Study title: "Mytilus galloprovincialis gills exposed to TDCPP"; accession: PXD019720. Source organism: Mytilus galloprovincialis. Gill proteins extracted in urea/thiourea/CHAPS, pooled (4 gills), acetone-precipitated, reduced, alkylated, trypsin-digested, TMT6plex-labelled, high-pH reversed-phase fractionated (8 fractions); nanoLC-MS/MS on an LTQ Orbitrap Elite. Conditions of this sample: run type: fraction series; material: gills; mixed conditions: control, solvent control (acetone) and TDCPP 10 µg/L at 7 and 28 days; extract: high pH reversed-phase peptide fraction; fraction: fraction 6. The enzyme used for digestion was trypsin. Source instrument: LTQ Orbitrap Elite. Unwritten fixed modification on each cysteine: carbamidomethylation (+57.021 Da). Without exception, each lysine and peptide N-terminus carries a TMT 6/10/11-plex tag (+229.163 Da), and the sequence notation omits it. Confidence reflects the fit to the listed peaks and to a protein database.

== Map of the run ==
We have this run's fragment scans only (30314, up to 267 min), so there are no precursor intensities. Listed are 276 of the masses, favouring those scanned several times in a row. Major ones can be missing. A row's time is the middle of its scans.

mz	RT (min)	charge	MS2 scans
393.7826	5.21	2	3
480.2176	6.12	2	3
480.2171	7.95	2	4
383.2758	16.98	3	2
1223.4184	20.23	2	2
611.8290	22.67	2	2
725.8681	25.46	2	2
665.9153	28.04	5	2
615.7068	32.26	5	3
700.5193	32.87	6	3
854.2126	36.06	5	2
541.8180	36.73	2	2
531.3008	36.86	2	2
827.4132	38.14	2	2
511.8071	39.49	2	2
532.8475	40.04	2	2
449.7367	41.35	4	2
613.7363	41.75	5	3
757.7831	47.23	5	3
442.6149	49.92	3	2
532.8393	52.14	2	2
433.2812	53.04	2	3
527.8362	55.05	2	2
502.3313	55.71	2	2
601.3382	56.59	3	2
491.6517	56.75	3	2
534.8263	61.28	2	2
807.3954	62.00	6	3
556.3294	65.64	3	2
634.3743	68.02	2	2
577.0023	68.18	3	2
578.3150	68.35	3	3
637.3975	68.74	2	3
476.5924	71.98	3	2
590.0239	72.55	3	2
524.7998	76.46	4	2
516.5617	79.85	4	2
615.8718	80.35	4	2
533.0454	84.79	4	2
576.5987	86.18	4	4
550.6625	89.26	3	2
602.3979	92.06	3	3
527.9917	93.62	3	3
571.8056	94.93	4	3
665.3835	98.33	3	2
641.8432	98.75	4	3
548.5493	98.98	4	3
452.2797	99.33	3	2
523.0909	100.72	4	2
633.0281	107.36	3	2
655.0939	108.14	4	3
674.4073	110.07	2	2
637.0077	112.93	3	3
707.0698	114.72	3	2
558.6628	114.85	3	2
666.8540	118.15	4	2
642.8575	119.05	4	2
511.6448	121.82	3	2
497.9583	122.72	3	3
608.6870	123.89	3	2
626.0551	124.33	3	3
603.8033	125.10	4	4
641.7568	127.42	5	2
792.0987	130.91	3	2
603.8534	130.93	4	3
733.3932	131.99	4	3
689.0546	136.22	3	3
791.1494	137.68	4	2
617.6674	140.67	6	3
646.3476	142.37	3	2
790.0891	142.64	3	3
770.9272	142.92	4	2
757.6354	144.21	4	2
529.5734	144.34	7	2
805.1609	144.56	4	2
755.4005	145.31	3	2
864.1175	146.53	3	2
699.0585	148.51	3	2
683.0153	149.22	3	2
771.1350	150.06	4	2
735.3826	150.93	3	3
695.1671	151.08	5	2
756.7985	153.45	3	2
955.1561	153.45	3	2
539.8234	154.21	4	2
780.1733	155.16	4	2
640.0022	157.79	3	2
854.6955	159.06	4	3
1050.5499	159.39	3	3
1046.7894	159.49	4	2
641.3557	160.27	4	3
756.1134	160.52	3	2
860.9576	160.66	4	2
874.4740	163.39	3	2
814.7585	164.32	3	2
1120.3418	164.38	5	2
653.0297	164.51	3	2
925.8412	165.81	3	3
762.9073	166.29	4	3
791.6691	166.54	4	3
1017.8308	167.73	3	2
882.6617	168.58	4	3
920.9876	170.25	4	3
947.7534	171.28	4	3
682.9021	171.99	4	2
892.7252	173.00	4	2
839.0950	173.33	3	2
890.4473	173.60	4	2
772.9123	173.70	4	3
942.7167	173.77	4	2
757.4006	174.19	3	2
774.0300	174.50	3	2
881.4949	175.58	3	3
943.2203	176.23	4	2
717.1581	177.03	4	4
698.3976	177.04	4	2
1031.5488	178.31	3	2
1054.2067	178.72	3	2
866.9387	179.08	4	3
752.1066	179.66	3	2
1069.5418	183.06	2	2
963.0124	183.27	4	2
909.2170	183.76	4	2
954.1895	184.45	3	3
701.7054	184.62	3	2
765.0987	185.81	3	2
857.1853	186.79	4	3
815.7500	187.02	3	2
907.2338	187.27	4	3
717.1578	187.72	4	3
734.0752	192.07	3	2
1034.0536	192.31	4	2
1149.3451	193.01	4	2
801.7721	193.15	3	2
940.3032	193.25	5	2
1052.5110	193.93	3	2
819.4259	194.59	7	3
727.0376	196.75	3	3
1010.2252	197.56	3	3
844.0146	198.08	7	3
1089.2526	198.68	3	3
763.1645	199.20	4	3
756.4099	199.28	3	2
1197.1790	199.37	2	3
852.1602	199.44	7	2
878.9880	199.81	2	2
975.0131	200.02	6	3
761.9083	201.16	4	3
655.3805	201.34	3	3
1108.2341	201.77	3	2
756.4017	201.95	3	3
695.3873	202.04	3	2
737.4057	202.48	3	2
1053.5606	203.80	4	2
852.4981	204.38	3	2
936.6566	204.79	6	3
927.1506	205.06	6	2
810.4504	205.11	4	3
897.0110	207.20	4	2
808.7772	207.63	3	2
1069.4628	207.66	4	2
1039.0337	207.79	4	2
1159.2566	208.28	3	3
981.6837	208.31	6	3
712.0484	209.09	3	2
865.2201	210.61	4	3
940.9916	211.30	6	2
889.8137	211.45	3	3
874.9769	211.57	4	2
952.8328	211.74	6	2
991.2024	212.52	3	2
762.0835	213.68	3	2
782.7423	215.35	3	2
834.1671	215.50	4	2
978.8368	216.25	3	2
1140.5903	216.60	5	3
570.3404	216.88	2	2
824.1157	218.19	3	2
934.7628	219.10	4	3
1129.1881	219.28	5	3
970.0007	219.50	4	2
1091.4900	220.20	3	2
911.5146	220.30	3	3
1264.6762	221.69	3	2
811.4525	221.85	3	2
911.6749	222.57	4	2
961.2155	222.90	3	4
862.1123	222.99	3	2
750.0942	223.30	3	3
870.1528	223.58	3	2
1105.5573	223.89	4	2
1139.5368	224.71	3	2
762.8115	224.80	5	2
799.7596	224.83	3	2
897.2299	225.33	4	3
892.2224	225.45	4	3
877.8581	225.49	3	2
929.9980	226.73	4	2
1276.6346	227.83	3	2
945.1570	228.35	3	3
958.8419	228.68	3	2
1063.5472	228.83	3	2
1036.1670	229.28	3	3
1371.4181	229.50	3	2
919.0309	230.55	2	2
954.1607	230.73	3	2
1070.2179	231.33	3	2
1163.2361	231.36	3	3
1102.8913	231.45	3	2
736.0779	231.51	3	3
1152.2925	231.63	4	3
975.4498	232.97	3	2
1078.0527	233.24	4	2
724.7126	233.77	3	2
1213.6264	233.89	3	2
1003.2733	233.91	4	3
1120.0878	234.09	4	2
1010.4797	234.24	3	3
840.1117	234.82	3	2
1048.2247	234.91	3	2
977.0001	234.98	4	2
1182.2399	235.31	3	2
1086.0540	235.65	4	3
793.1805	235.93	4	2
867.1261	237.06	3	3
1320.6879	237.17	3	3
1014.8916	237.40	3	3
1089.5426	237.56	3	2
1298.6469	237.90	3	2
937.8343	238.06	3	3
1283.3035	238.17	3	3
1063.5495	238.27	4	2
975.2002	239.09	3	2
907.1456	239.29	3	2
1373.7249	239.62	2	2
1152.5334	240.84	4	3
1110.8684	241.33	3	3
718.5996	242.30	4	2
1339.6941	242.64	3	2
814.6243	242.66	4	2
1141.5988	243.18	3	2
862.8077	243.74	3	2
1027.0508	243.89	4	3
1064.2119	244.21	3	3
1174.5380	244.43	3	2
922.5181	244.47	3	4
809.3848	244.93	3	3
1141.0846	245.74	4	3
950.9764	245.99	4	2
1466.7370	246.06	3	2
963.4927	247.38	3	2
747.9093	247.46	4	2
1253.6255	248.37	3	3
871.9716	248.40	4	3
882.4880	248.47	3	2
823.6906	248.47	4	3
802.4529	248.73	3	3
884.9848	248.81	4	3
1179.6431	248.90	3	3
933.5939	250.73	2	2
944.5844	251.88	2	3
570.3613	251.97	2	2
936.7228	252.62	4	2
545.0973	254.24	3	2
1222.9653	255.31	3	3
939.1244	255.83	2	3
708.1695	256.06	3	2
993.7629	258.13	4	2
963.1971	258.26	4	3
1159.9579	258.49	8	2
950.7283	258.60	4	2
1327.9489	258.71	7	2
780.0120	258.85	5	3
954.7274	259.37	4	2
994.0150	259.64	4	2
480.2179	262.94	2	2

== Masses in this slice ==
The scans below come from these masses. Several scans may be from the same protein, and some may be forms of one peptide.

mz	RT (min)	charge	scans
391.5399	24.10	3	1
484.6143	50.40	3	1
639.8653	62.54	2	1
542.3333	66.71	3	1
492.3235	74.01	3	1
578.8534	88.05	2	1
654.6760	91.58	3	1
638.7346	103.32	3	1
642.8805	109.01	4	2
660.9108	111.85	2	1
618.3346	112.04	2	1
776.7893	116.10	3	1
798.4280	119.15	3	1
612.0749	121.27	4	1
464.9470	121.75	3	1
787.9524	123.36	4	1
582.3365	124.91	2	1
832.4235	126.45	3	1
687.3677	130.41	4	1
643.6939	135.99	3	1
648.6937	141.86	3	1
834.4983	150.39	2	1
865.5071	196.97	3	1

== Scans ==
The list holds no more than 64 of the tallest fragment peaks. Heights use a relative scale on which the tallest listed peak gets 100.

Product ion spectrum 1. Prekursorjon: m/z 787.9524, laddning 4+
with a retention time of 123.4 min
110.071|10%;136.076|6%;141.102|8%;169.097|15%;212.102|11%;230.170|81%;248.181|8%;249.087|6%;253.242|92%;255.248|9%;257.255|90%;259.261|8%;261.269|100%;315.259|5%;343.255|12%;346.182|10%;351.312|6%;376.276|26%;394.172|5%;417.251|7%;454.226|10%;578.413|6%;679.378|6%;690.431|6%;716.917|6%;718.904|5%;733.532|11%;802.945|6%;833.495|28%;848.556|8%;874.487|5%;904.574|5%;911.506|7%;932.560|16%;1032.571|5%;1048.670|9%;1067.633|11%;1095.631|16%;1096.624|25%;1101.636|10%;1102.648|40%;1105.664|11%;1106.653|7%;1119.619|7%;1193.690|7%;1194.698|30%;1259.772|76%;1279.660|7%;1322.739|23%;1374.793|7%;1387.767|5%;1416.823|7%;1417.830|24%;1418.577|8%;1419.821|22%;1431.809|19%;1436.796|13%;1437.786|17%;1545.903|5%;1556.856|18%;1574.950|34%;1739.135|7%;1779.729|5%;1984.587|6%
Interpretation: MKDVYVQNPALGDPNSLDKK (prob. 0.99)
Source protein: Formin-binding protein 1 (MGAL_10B045185, A0A8B6GB63)
Fragment annotation:
230.170 → cleaved tag
1259.772 → y7
1194.698 → b6
833.495 → b3
376.276 → y1
1322.739 → b7
1431.809 → y9
1095.631 → b5
932.560 → b4
1436.796 → b8
733.532 → y2
1067.633 → a5
454.226 → int(PALGD)
1048.670 → y5
848.556 → y3
417.251 → b3^2
1374.793 → y8
136.076 → imm(Y)
679.378 → y8-NH3^2
802.945 → b10^2
718.904 → b8^2

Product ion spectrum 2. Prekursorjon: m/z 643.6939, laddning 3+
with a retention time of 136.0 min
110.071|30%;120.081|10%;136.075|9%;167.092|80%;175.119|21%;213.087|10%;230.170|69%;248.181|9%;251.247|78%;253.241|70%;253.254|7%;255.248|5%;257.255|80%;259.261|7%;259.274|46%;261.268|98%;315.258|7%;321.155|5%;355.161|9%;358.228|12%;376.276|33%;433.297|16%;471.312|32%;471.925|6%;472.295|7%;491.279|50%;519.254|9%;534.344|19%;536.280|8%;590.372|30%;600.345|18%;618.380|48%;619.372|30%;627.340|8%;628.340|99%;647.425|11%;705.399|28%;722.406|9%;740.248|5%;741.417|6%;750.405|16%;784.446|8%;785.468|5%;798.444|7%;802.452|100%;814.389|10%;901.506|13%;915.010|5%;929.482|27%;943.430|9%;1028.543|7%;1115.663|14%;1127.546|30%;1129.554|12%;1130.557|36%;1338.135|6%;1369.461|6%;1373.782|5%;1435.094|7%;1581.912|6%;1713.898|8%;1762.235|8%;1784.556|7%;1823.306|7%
Interpretation: GFGHIGMVVPDVDK (prob. 0.99)
Source protein: Aldoketomutase (MGAL_10B070700, A0A8B6DVH0)
Fragment annotation:
802.452 → y5
628.340 → b4
230.170 → cleaved tag
491.279 → b3
376.276 → y1
590.372 → y3
110.071 → imm(H)
705.399 → y4
929.482 → b7
600.345 → a4
901.506 → y6
120.081 → imm(F)
784.446 → y5-H2O
1028.543 → b8
798.444 → b6
741.417 → b5

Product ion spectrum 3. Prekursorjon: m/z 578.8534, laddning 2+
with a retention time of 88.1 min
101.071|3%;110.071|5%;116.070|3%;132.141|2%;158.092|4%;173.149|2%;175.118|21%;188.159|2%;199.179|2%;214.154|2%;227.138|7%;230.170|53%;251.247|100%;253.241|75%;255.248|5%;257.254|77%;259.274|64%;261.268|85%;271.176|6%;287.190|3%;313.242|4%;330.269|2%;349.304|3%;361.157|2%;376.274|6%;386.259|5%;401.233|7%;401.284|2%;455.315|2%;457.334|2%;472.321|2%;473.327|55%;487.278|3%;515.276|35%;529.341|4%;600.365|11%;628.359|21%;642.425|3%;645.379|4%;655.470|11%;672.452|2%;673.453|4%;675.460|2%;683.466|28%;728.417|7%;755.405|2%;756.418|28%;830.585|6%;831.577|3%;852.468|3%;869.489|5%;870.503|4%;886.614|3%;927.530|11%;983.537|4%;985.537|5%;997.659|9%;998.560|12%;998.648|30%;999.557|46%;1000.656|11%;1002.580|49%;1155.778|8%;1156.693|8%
Interpretation: GNNIQLLR (prob. 0.90)
Source protein: Uncharacterized protein (MGAL_10B042154, A0A8B6FP06)
Fragment annotation:
230.170 → cleaved tag
515.276 → b3
756.418 → b5
175.118 → y1
628.359 → b4
600.365 → a4
1156.693 → precursor
401.233 → b2
728.417 → a5
271.176 → y2-NH3
869.489 → b6
870.503 → y7
158.092 → y1-NH3
529.341 → y4
642.425 → y5
852.468 → b6-NH3
101.071 → imm(Q)
487.278 → a3
287.190 → b1
401.284 → y3

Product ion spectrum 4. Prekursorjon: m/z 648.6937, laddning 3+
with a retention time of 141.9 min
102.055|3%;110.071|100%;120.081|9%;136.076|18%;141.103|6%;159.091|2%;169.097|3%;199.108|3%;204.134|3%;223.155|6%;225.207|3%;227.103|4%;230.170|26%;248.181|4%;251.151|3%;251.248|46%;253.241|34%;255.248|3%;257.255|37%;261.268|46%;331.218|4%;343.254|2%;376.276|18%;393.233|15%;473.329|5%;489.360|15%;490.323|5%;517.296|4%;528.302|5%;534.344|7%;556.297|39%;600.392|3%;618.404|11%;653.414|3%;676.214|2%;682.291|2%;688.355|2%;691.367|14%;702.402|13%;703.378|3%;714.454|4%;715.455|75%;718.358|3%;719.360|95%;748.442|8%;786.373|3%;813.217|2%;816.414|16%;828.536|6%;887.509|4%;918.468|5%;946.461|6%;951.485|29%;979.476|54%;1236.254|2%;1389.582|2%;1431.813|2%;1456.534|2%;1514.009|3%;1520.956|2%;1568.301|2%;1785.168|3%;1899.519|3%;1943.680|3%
Interpretation: YYYPYHLPELK (prob. 0.99)
Source protein: RING-type E3 ubiquitin transferase (MGAL_10B063918, A0A8B6CCB1)
Fragment annotation:
110.071 → imm(H)
719.360 → b3
715.455 → y4
979.476 → b5
556.297 → b2
951.485 → a5
230.170 → cleaved tag
376.276 → y1
136.076 → imm(Y)
816.414 → b4
489.360 → y2
393.233 → b1
691.367 → a3
618.404 → y3
828.536 → y5
223.155 → int(HL-CO)
528.302 → a2
227.103 → int(PE)
102.055 → imm(E)
251.151 → int(HL)
199.108 → int(PE-CO)
600.392 → y3-H2O

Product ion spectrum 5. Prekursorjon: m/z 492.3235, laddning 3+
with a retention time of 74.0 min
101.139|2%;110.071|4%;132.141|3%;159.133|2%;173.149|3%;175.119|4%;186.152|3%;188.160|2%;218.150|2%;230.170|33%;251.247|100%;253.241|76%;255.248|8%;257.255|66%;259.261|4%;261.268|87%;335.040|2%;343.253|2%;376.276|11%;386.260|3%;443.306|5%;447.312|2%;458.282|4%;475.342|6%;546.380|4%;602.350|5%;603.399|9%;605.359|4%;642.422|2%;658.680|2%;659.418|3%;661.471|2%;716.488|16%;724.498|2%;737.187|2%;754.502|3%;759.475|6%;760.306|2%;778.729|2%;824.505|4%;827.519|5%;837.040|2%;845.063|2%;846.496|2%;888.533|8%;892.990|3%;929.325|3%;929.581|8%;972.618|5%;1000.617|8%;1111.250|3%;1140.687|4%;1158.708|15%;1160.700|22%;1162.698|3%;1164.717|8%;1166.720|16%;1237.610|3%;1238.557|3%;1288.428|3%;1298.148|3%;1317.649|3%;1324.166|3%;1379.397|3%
Interpretation: KGDLGAVK (prob. 0.90)
Source protein: RING-type E3 ubiquitin transferase (MGAL_10B063918, A0A8B6CCB1)
Fragment annotation:
230.170 → cleaved tag
716.488 → y5
376.276 → y1
603.399 → y4
1000.617 → b6
888.533 → y7
929.581 → b5
759.475 → b3
475.342 → y2
972.618 → a6
546.380 → y3

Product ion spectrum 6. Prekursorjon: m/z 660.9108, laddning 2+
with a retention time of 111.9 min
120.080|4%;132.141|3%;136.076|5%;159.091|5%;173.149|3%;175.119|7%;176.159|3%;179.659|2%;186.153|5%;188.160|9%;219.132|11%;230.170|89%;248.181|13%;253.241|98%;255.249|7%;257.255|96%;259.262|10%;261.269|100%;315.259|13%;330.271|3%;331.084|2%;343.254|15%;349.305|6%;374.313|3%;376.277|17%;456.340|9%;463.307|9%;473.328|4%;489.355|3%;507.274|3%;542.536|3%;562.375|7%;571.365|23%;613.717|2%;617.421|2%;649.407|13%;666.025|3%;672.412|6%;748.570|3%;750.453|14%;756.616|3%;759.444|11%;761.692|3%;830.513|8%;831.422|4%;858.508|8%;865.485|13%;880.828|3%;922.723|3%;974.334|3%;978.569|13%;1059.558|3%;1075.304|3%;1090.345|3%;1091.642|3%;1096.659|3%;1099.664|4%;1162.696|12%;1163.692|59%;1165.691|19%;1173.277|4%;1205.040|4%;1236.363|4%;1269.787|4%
Interpretation: LLDTSVSK (prob. 0.99)
Source protein: Neurabin (MGAL_10B001781, A0A8B6DH68)
Fragment annotation:
230.170 → cleaved tag
571.365 → b3
376.277 → y1
343.254 → b1
750.453 → y5
978.569 → y7
315.259 → a1
649.407 → y4
865.485 → y6
759.444 → b5
456.340 → b2
463.307 → y2
830.513 → a6
858.508 → b6
562.375 → y3
672.412 → b4

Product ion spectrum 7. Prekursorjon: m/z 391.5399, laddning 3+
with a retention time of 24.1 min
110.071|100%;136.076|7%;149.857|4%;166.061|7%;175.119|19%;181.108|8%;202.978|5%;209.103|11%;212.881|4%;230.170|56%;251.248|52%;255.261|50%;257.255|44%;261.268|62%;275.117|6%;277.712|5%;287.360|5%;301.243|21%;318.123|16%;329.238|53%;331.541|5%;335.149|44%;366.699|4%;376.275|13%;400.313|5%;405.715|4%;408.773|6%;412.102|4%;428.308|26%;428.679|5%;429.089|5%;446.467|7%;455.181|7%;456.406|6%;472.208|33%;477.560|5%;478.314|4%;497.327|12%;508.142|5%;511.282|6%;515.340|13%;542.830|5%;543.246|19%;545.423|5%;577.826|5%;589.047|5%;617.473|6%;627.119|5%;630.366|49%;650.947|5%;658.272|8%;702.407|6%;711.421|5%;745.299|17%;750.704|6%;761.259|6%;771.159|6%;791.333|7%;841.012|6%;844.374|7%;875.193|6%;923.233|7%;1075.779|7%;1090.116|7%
Interpretation: VVSDAHCR (prob. 0.99)
Source protein: PH domain-containing protein (MGAL_10B042254, A0A8B6H4G5)
Fragment annotation:
110.071 → imm(H)
230.170 → cleaved tag
329.238 → b1
630.366 → b4
335.149 → y2
472.208 → y3
428.308 → b2
301.243 → a1
543.246 → y4
175.119 → y1
745.299 → y6
318.123 → y2-NH3
515.340 → b3
497.327 → b3-H2O
209.103 → int(AH)
181.108 → int(AH-CO)
658.272 → y5
455.181 → y3-NH3
844.374 → y7
400.313 → a2

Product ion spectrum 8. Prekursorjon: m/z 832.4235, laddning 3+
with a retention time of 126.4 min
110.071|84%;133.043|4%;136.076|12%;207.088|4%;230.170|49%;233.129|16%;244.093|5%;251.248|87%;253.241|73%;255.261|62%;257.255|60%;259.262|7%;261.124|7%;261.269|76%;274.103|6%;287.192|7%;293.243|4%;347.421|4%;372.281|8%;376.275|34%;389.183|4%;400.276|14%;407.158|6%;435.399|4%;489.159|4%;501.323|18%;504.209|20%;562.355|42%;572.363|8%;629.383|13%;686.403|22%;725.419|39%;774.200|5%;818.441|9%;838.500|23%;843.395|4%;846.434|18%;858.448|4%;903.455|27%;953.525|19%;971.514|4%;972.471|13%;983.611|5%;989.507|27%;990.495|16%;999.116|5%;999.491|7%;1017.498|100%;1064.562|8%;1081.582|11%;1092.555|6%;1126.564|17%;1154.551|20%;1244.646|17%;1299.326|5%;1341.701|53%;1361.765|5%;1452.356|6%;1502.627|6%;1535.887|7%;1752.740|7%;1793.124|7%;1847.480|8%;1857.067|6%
Interpretation: GLTAGGCGNHPYQDLYWK (prob. 0.99)
Source protein: Uncharacterized protein (MGAL_10B042154, A0A8B6FP06)
Fragment annotation:
1017.498 → b9
110.071 → imm(H)
1341.701 → y8
230.170 → cleaved tag
562.355 → y2
725.419 → y3
376.275 → y1
989.507 → a9
903.455 → b8
838.500 → y4
686.403 → b6
504.209 → int(PYQD)
1154.551 → b10
953.525 → y5
846.434 → b7
501.323 → b3
1244.646 → y7
1126.564 → a10
233.129 → int(PY-CO)
400.276 → b2
629.383 → b5
136.076 → imm(Y)
1081.582 → y6
818.441 → a7
572.363 → b4
1064.562 → y6-NH3
372.281 → a2
287.192 → b1
999.491 → b9-H2O
261.124 → int(PY)
407.158 → int(YQD)
244.093 → int(QD)
133.043 → imm(C(cam))
389.183 → int(PYQ)

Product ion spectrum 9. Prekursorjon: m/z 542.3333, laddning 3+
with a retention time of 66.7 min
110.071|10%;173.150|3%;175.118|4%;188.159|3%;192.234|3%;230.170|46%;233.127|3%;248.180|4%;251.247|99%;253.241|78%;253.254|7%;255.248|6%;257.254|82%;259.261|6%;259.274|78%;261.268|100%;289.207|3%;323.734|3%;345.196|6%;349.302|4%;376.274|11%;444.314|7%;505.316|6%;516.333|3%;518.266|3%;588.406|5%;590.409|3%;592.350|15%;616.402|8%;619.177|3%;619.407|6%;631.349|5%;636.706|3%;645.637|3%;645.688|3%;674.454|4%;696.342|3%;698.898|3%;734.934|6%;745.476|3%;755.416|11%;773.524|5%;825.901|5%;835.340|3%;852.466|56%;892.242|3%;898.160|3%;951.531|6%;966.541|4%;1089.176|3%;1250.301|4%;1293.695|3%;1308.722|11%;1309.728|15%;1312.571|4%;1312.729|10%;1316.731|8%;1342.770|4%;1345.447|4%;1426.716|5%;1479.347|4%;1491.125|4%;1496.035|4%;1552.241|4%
Interpretation: SKVPYSEK (prob. 0.90)
Source protein: Ubiquitin carboxyl-terminal hydrolase 7 (MGAL_10B065698, A0A8B6CAT0)
Fragment annotation:
852.466 → y5
230.170 → cleaved tag
592.350 → y3
755.416 → y4
376.274 → y1
505.316 → y2
951.531 → y6
773.524 → b3
674.454 → b2
289.207 → a1

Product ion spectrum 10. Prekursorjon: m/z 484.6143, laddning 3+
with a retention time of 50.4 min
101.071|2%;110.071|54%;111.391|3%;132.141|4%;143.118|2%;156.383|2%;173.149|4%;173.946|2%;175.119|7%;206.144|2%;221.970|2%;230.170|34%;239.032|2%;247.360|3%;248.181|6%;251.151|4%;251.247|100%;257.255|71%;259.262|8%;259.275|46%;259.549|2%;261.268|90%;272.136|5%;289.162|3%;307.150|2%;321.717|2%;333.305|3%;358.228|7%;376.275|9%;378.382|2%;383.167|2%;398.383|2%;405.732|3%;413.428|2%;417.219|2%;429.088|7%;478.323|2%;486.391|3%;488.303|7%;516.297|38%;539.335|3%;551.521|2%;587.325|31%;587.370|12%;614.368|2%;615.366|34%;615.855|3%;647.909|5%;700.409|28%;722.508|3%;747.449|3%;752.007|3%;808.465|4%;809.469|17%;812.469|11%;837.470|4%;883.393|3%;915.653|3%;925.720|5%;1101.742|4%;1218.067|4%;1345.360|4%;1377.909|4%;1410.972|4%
Interpretation: QSAVHLAVQNR (prob. 0.99)
Source protein: RING-type E3 ubiquitin transferase (MGAL_10B063918, A0A8B6CCB1)
Fragment annotation:
110.071 → imm(H)
516.297 → b3
615.366 → b4
230.170 → cleaved tag
587.325 → y5
700.409 → y6
587.370 → a4
175.119 → y1
488.303 → a3
358.228 → b1
272.136 → y2-NH3
837.470 → y7
289.162 → y2
417.219 → y3
101.071 → imm(Q)

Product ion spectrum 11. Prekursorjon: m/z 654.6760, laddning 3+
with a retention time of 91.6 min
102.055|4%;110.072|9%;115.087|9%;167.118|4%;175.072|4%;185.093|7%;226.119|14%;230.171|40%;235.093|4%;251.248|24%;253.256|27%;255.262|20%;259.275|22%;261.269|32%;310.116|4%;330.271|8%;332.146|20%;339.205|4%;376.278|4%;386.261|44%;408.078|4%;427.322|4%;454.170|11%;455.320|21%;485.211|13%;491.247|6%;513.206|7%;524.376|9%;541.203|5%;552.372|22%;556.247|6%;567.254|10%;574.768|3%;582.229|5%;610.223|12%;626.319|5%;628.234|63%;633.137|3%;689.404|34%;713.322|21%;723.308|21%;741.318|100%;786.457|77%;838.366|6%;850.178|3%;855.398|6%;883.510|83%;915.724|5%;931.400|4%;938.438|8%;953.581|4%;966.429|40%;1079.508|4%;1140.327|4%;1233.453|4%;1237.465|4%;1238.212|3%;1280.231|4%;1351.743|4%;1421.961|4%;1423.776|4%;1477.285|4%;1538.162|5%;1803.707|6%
Interpretation: none found

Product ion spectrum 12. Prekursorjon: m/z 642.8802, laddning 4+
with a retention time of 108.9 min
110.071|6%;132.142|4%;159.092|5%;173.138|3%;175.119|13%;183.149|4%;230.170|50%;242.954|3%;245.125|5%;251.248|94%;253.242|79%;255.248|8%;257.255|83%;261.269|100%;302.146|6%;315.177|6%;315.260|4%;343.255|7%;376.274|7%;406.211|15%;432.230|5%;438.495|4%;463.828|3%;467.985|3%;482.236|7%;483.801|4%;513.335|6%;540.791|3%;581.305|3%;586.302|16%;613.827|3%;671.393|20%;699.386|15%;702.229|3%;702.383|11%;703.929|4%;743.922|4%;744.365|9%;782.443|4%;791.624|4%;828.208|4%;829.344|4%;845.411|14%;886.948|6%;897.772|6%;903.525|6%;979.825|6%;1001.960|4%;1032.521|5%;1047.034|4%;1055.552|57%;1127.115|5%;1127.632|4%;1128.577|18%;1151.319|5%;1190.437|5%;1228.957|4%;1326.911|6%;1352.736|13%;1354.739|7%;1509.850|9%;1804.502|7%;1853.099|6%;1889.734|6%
Interpretation: IETEKPKPITYVYGSR (prob. 0.99)
Source protein: Glucose-6-phosphate 1-dehydrogenase (MGAL_10B052569, A0A8B6F4F8)
Fragment annotation:
1055.552 → y9
230.170 → cleaved tag
845.411 → y7
175.119 → y1
702.383 → b4
744.365 → y6
1509.850 → y11
343.255 → b1
482.236 → y4
302.146 → y3-NH3
245.125 → y2-NH3
315.260 → a1
581.305 → y5

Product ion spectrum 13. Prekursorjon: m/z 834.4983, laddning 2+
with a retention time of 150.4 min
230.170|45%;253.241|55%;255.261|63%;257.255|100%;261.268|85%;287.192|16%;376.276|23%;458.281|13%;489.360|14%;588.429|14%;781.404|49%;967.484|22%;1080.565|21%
Interpretation: GPPANDWIVIK (prob. 0.99)
Source protein: Transglutaminase 1 (MGAL_10B021275, A0A8B6FEN0)
Fragment annotation:
781.404 → b6
230.170 → cleaved tag
376.276 → y1
967.484 → b7
1080.565 → b8
287.192 → b1
489.360 → y2
588.429 → y3

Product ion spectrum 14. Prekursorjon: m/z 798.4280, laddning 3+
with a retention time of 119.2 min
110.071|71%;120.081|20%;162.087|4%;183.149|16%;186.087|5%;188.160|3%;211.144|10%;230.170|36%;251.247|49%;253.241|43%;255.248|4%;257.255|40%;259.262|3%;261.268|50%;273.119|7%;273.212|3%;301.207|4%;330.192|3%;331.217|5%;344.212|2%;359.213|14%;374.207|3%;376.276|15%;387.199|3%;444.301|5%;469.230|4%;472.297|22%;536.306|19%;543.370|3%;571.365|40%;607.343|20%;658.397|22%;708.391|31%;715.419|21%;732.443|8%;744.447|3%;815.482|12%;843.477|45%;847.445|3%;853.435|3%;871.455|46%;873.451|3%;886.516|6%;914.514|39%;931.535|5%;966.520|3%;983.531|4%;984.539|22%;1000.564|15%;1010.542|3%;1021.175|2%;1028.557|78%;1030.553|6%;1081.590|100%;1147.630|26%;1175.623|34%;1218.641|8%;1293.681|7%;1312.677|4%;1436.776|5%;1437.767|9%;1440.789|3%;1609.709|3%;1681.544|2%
Interpretation: ELVSGQANFHPIYTACK (prob. 0.99)
Source protein: RING-type E3 ubiquitin transferase (MGAL_10B063918, A0A8B6CCB1)
Fragment annotation:
1081.590 → y7
1028.557 → b8
110.071 → imm(H)
871.455 → y5
843.477 → b6
571.365 → b3
914.514 → b7
230.170 → cleaved tag
1175.623 → b9
708.391 → y4
1147.630 → a9
472.297 → b2
984.539 → y6
658.397 → b4
715.419 → b5
120.081 → imm(F)
607.343 → y3
536.306 → y2
183.149 → int(PI-CO)
1000.564 → a8
376.276 → y1
359.213 → b1
815.482 → a6
211.144 → int(PI)
1218.641 → y8
273.119 → int(SGQ)
886.516 → a7
186.087 → int(GQ)
444.301 → a2
331.217 → a1
1312.677 → b10
374.207 → int(PIY)
543.370 → a3
1010.542 → b8-H2O
966.520 → y6-H2O

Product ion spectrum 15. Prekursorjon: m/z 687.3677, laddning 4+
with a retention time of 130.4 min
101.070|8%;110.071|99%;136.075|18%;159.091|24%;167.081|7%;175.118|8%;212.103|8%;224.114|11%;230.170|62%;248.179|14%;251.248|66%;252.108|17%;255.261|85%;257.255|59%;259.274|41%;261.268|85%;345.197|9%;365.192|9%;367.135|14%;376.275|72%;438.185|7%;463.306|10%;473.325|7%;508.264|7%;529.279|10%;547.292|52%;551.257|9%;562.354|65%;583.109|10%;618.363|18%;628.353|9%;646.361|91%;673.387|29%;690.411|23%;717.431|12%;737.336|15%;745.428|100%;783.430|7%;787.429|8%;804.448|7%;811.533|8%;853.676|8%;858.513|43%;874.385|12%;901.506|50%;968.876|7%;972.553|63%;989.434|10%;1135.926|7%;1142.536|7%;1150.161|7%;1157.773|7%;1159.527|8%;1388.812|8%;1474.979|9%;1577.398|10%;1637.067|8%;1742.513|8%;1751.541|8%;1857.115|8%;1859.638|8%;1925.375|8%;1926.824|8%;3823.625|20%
Interpretation: DTTVVINHWALHNDPNQWK (prob. 0.99)
Source protein: Steroid 21-hydroxylase (MGAL_10B042618, A0A8B6EI42)
Fragment annotation:
745.428 → b5
110.071 → imm(H)
646.361 → b4
376.275 → y1
562.354 → y2
972.553 → b7
230.170 → cleaved tag
547.292 → b3
901.506 → y5
858.513 → b6
673.387 → y3-NH3
159.091 → imm(W)
690.411 → y3
618.363 → a4
252.108 → int(NH)
367.135 → int(HND)
717.431 → a5
224.114 → int(NH-CO)
529.279 → b3-H2O
365.192 → int(INH)
628.353 → b4-H2O
345.197 → b1
787.429 → y4-NH3
101.070 → imm(Q)
212.103 → int(PN)
804.448 → y4
438.185 → int(NHW)
508.264 → int(HWAL)

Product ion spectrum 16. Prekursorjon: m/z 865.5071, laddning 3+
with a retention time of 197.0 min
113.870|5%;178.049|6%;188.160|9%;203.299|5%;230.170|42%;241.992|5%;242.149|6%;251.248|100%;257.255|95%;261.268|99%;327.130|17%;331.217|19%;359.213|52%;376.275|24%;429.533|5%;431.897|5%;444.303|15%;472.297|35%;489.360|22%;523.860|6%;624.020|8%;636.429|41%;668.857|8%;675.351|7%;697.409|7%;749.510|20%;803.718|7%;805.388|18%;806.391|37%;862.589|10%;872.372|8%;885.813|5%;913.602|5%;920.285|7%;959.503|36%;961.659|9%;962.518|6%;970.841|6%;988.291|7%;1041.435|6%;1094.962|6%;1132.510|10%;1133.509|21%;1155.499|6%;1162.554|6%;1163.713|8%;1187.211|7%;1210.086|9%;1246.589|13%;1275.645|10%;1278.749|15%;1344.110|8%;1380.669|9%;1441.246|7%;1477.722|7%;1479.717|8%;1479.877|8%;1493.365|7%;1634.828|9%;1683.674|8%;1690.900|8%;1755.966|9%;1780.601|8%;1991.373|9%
Interpretation: ELPQFDKDSDVLIFLK (prob. 0.99)
Source protein: Ubiquitin carboxyl-terminal hydrolase 7 (MGAL_10B065698, A0A8B6CAT0)
Fragment annotation:
359.213 → b1
230.170 → cleaved tag
636.429 → y3
959.503 → b6
472.297 → b2
376.275 → y1
489.360 → y2
749.510 → y4
331.217 → a1
444.303 → a2
1278.749 → y9
862.589 → y5
961.659 → y6
1163.713 → y8
697.409 → b4
675.351 → int(DKDS)

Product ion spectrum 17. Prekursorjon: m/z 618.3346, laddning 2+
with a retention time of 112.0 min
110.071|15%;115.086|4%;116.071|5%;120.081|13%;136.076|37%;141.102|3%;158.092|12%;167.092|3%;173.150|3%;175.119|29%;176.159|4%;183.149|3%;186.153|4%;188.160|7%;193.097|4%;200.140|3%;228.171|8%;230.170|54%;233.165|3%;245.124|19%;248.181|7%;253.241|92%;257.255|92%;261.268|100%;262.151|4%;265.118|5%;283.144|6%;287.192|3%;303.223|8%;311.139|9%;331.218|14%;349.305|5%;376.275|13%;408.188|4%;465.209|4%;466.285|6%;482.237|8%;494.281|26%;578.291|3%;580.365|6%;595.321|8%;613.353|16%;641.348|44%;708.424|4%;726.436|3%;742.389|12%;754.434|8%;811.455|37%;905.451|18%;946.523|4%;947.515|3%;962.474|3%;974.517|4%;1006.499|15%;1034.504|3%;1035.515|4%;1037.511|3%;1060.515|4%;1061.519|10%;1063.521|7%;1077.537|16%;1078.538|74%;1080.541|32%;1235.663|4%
Interpretation: TYFIGYSR (prob. 0.99)
Source protein: Glucose-6-phosphate 1-dehydrogenase (MGAL_10B052569, A0A8B6F4F8)
Fragment annotation:
230.170 → cleaved tag
641.348 → b3
811.455 → b5
136.076 → imm(Y)
175.119 → y1
494.281 → b2
245.124 → y2-NH3
905.451 → y7
613.353 → a3
331.218 → b1
120.081 → imm(F)
742.389 → y6
158.092 → y1-NH3
595.321 → y5
482.237 → y4
754.434 → b4
303.223 → a1
466.285 → a2
465.209 → y4-NH3
946.523 → a6
262.151 → y2
974.517 → b6
408.188 → y3-NH3
1235.663 → precursor
578.291 → y5-NH3
726.436 → a4

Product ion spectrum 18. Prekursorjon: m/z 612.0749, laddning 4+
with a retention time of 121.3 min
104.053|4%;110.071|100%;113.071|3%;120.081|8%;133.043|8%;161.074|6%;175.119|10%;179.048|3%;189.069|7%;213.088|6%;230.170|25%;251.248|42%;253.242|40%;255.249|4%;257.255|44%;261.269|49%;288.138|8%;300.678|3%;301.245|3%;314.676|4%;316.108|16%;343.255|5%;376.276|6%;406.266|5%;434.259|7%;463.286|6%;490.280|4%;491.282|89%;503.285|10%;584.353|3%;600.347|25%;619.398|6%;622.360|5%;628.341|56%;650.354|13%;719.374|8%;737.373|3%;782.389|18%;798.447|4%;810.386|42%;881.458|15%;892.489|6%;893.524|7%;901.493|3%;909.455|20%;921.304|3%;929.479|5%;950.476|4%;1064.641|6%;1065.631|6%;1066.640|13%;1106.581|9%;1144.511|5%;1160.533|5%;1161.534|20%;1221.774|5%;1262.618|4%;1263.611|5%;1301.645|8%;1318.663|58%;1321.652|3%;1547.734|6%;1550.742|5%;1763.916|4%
Against scan 2, the neutral mass is about 516.21 Da heavier. The peaks in common include scan 2's b3, b4, b6 and b7. Moved by the same mass: that scan's y1 to 892.489 (y5 here), y3 to 1106.581 (y7 here), y5 to 1318.663 (y9 here).
Interpretation: GFGHIGMVVPDVDKACER (prob. 0.99)
Source protein: Aldoketomutase (MGAL_10B070700, A0A8B6DVH0)
Fragment annotation:
110.071 → imm(H)
491.282 → b3
1318.663 → y9
628.341 → b4
600.347 → a4
230.170 → cleaved tag
175.119 → y1
1106.581 → y7
288.138 → int(GMV)
1301.645 → y9-NH3
133.043 → imm(C(cam))
120.081 → imm(F)
189.069 → int(GM)
434.259 → b2
892.489 → y5
213.088 → int(PD)
161.074 → int(GM-CO)
463.286 → a3
406.266 → a2
929.479 → b7
104.053 → imm(M)
798.447 → b6
314.676 → b4^2
901.493 → a7

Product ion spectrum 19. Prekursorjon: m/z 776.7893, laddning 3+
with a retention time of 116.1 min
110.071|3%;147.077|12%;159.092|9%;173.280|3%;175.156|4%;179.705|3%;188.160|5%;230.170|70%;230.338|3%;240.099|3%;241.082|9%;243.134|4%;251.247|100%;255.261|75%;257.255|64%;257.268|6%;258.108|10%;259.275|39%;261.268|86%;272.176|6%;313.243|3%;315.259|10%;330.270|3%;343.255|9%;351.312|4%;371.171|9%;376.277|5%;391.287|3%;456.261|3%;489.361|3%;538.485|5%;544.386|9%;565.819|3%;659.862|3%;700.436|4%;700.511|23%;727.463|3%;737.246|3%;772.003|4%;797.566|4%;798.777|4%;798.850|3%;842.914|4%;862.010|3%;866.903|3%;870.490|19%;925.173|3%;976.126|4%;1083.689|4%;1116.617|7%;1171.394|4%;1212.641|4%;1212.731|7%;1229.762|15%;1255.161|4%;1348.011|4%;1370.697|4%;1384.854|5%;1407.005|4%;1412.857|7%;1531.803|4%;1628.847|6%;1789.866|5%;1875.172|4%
Interpretation: LKPANTEKPSWIEQ (prob. 0.90)
Source protein: Arfaptin (MGAL_10B009913, A0A8B6EKJ7)
Fragment annotation:
230.170 → cleaved tag
700.511 → b2
147.077 → y1
315.259 → a1
258.108 → y2-H2O
159.092 → imm(W)
343.255 → b1
1116.617 → y7
1212.731 → b7
1628.847 → y12
797.566 → b3
1531.803 → y11
1083.689 → b6

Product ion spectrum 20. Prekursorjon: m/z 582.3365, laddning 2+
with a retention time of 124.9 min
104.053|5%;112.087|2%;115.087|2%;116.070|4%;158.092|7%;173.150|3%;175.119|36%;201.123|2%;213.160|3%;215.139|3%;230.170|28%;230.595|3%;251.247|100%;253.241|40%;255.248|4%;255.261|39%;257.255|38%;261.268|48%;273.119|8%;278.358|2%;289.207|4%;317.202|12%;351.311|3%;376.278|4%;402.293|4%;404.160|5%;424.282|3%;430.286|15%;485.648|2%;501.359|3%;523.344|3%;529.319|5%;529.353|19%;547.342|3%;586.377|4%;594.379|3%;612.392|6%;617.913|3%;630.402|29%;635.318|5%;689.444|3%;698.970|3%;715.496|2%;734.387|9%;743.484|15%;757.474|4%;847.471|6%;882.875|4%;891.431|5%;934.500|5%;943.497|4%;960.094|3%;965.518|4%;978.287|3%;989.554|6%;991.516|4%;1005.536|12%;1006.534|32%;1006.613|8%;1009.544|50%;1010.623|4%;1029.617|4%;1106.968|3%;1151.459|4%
Interpretation: SLVTLMDR (prob. 0.99)
Source protein: Uncharacterized protein (MGAL_10B042154, A0A8B6FP06)
Fragment annotation:
175.119 → y1
630.402 → b4
230.170 → cleaved tag
529.353 → b3
430.286 → b2
743.484 → b5
317.202 → b1
734.387 → y6
273.119 → y2-NH3
158.092 → y1-NH3
989.554 → b7
612.392 → b4-H2O
847.471 → y7
404.160 → y3-NH3
104.053 → imm(M)
635.318 → y5
289.207 → a1
402.293 → a2
501.359 → a3
715.496 → a5
112.087 → imm(R-NH3)

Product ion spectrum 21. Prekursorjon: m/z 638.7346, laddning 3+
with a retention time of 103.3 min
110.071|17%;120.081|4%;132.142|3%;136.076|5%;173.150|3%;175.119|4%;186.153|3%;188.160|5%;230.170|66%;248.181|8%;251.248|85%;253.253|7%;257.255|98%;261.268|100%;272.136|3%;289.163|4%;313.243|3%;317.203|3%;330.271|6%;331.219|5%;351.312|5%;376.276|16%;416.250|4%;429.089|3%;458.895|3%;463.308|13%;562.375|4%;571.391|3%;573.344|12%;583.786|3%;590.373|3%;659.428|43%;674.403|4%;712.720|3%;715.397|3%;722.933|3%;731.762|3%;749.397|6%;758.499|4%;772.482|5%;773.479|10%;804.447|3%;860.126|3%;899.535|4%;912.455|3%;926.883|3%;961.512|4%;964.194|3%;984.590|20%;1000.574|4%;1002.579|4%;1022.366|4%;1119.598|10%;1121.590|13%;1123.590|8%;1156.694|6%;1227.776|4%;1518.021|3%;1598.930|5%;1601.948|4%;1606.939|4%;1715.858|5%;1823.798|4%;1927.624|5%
Interpretation: TIEKPEVPVSK (prob. 0.99)
Source protein: Neurabin (MGAL_10B001781, A0A8B6DH68)
Fragment annotation:
230.170 → cleaved tag
659.428 → y4
984.590 → y7
376.276 → y1
463.308 → y2
573.344 → b3
1156.694 → b6
331.219 → b1
758.499 → y5
562.375 → y3

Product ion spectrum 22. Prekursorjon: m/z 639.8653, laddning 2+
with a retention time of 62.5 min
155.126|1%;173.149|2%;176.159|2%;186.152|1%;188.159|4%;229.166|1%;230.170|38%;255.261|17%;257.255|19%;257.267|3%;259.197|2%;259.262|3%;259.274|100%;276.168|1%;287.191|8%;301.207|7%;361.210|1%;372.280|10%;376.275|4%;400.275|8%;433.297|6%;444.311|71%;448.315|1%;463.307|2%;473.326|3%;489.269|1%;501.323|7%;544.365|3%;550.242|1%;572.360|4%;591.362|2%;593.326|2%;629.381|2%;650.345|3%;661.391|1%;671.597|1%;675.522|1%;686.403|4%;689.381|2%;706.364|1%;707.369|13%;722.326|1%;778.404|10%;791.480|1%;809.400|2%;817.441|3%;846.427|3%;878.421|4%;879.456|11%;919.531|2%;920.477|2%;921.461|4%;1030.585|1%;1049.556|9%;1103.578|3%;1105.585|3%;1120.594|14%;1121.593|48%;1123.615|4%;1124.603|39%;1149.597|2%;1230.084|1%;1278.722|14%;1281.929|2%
Interpretation: GLTAGGCGK (prob. 0.99)
Source protein: a variant or close relative of Uncharacterized protein (MGAL_10B042154, A0A8B6FP06)
Fragment annotation:
230.170 → cleaved tag
1278.722 → precursor
707.369 → y5
879.456 → y7
778.404 → y6
372.280 → a2
400.275 → b2
287.191 → b1
501.323 → b3
433.297 → y2
686.403 → b6
572.360 → b4
376.275 → y1
650.345 → y4
544.365 → a4
846.427 → b7
473.326 → a3
259.197 → a1
593.326 → y3
629.381 → b5

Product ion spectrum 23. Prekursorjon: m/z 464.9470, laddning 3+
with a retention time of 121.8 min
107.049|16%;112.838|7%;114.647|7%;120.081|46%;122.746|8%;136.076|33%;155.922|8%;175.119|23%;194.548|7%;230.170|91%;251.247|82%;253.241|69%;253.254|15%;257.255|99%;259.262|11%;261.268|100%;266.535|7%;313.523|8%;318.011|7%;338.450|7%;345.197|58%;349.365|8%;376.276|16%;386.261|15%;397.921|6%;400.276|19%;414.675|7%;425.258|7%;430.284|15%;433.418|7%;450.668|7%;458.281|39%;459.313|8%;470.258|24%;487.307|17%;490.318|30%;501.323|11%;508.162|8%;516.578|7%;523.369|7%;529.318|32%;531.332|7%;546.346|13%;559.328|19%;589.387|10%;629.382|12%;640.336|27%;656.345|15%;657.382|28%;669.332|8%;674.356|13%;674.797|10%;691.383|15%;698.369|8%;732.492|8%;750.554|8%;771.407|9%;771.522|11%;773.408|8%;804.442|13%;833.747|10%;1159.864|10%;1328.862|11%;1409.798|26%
Interpretation: GLEQFVNK (prob. 0.99)
Source protein: Sorting nexin-3 (MGAL_10B035905, A0A8B6CN16)
Fragment annotation:
230.170 → cleaved tag
120.081 → imm(F)
529.318 → b3
490.318 → y2
657.382 → b4
400.276 → b2
376.276 → y1
804.442 → b5
629.382 → a4
501.323 → a3
589.387 → y3

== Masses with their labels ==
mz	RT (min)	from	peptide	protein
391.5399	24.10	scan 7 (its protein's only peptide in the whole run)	VVSDAHCR	PH domain-containing protein (A0A8B6H4G5) (rests on one peptide)
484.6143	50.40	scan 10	QSAVHLAVQNR	RING-type E3 ubiquitin transferase (A0A8B6CCB1)
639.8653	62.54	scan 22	GLTAGGCGK	a variant or close relative of Uncharacterized protein (A0A8B6FP06)
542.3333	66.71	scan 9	SKVPYSEK	Ubiquitin carboxyl-terminal hydrolase 7 (A0A8B6CAT0)
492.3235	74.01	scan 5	KGDLGAVK	RING-type E3 ubiquitin transferase (A0A8B6CCB1)
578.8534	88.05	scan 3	GNNIQLLR	Uncharacterized protein (A0A8B6FP06)
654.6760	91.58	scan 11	unknown	-
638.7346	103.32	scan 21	TIEKPEVPVSK	Neurabin (A0A8B6DH68)
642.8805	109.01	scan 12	IETEKPKPITYVYGSR	Glucose-6-phosphate 1-dehydrogenase (A0A8B6F4F8)
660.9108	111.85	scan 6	LLDTSVSK	Neurabin (A0A8B6DH68)
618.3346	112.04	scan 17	TYFIGYSR	Glucose-6-phosphate 1-dehydrogenase (A0A8B6F4F8)
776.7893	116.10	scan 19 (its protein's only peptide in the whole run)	LKPANTEKPSWIEQ	Arfaptin (A0A8B6EKJ7) (rests on one peptide)
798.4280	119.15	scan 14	ELVSGQANFHPIYTACK	RING-type E3 ubiquitin transferase (A0A8B6CCB1)
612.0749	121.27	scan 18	GFGHIGMVVPDVDKACER	Aldoketomutase (A0A8B6DVH0)
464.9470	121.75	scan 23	GLEQFVNK	Sorting nexin-3 (A0A8B6CN16)
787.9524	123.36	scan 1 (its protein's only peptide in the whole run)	MKDVYVQNPALGDPNSLDKK	Formin-binding protein 1 (A0A8B6GB63) (rests on one peptide)
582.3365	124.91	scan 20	SLVTLMDR	Uncharacterized protein (A0A8B6FP06)
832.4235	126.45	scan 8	GLTAGGCGNHPYQDLYWK	Uncharacterized protein (A0A8B6FP06)
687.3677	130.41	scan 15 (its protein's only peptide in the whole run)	DTTVVINHWALHNDPNQWK	Steroid 21-hydroxylase (A0A8B6EI42) (rests on one peptide)
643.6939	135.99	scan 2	GFGHIGMVVPDVDK	Aldoketomutase (A0A8B6DVH0)
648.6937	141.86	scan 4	YYYPYHLPELK	RING-type E3 ubiquitin transferase (A0A8B6CCB1)
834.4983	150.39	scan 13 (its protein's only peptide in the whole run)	GPPANDWIVIK	Transglutaminase 1 (A0A8B6FEN0) (rests on one peptide)
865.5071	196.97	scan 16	ELPQFDKDSDVLIFLK	Ubiquitin carboxyl-terminal hydrolase 7 (A0A8B6CAT0)

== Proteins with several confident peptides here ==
- Scans 2 and 18: 2 peptides of Aldoketomutase (MGAL_10B070700, A0A8B6DVH0). These scans cover residues 104-121 of its 162 residues.
- Scans 3, 8, 20 and 22: 4 peptides of Uncharacterized protein (MGAL_10B042154, A0A8B6FP06) or of its close relatives.
- Scans 4, 5, 10 and 14: 4 peptides of RING-type E3 ubiquitin transferase (MGAL_10B063918, A0A8B6CCB1). These scans cover residues 678-688, 927-943, 1004-1014 and 1083-1090 of its 1340 residues.
- Scans 6 and 21: 2 peptides of Neurabin (MGAL_10B001781, A0A8B6DH68). These scans cover residues 478-488 and 1379-1386 of its 1738 residues.
- Scans 9 and 16: 2 peptides of Ubiquitin carboxyl-terminal hydrolase 7 (MGAL_10B065698, A0A8B6CAT0). These scans cover residues 672-687 and 1091-1098 of its 1104 residues.
- Scans 12 and 17: 2 peptides of Glucose-6-phosphate 1-dehydrogenase (MGAL_10B052569, A0A8B6F4F8). These scans cover residues 99-106 and 505-520 of its 552 residues.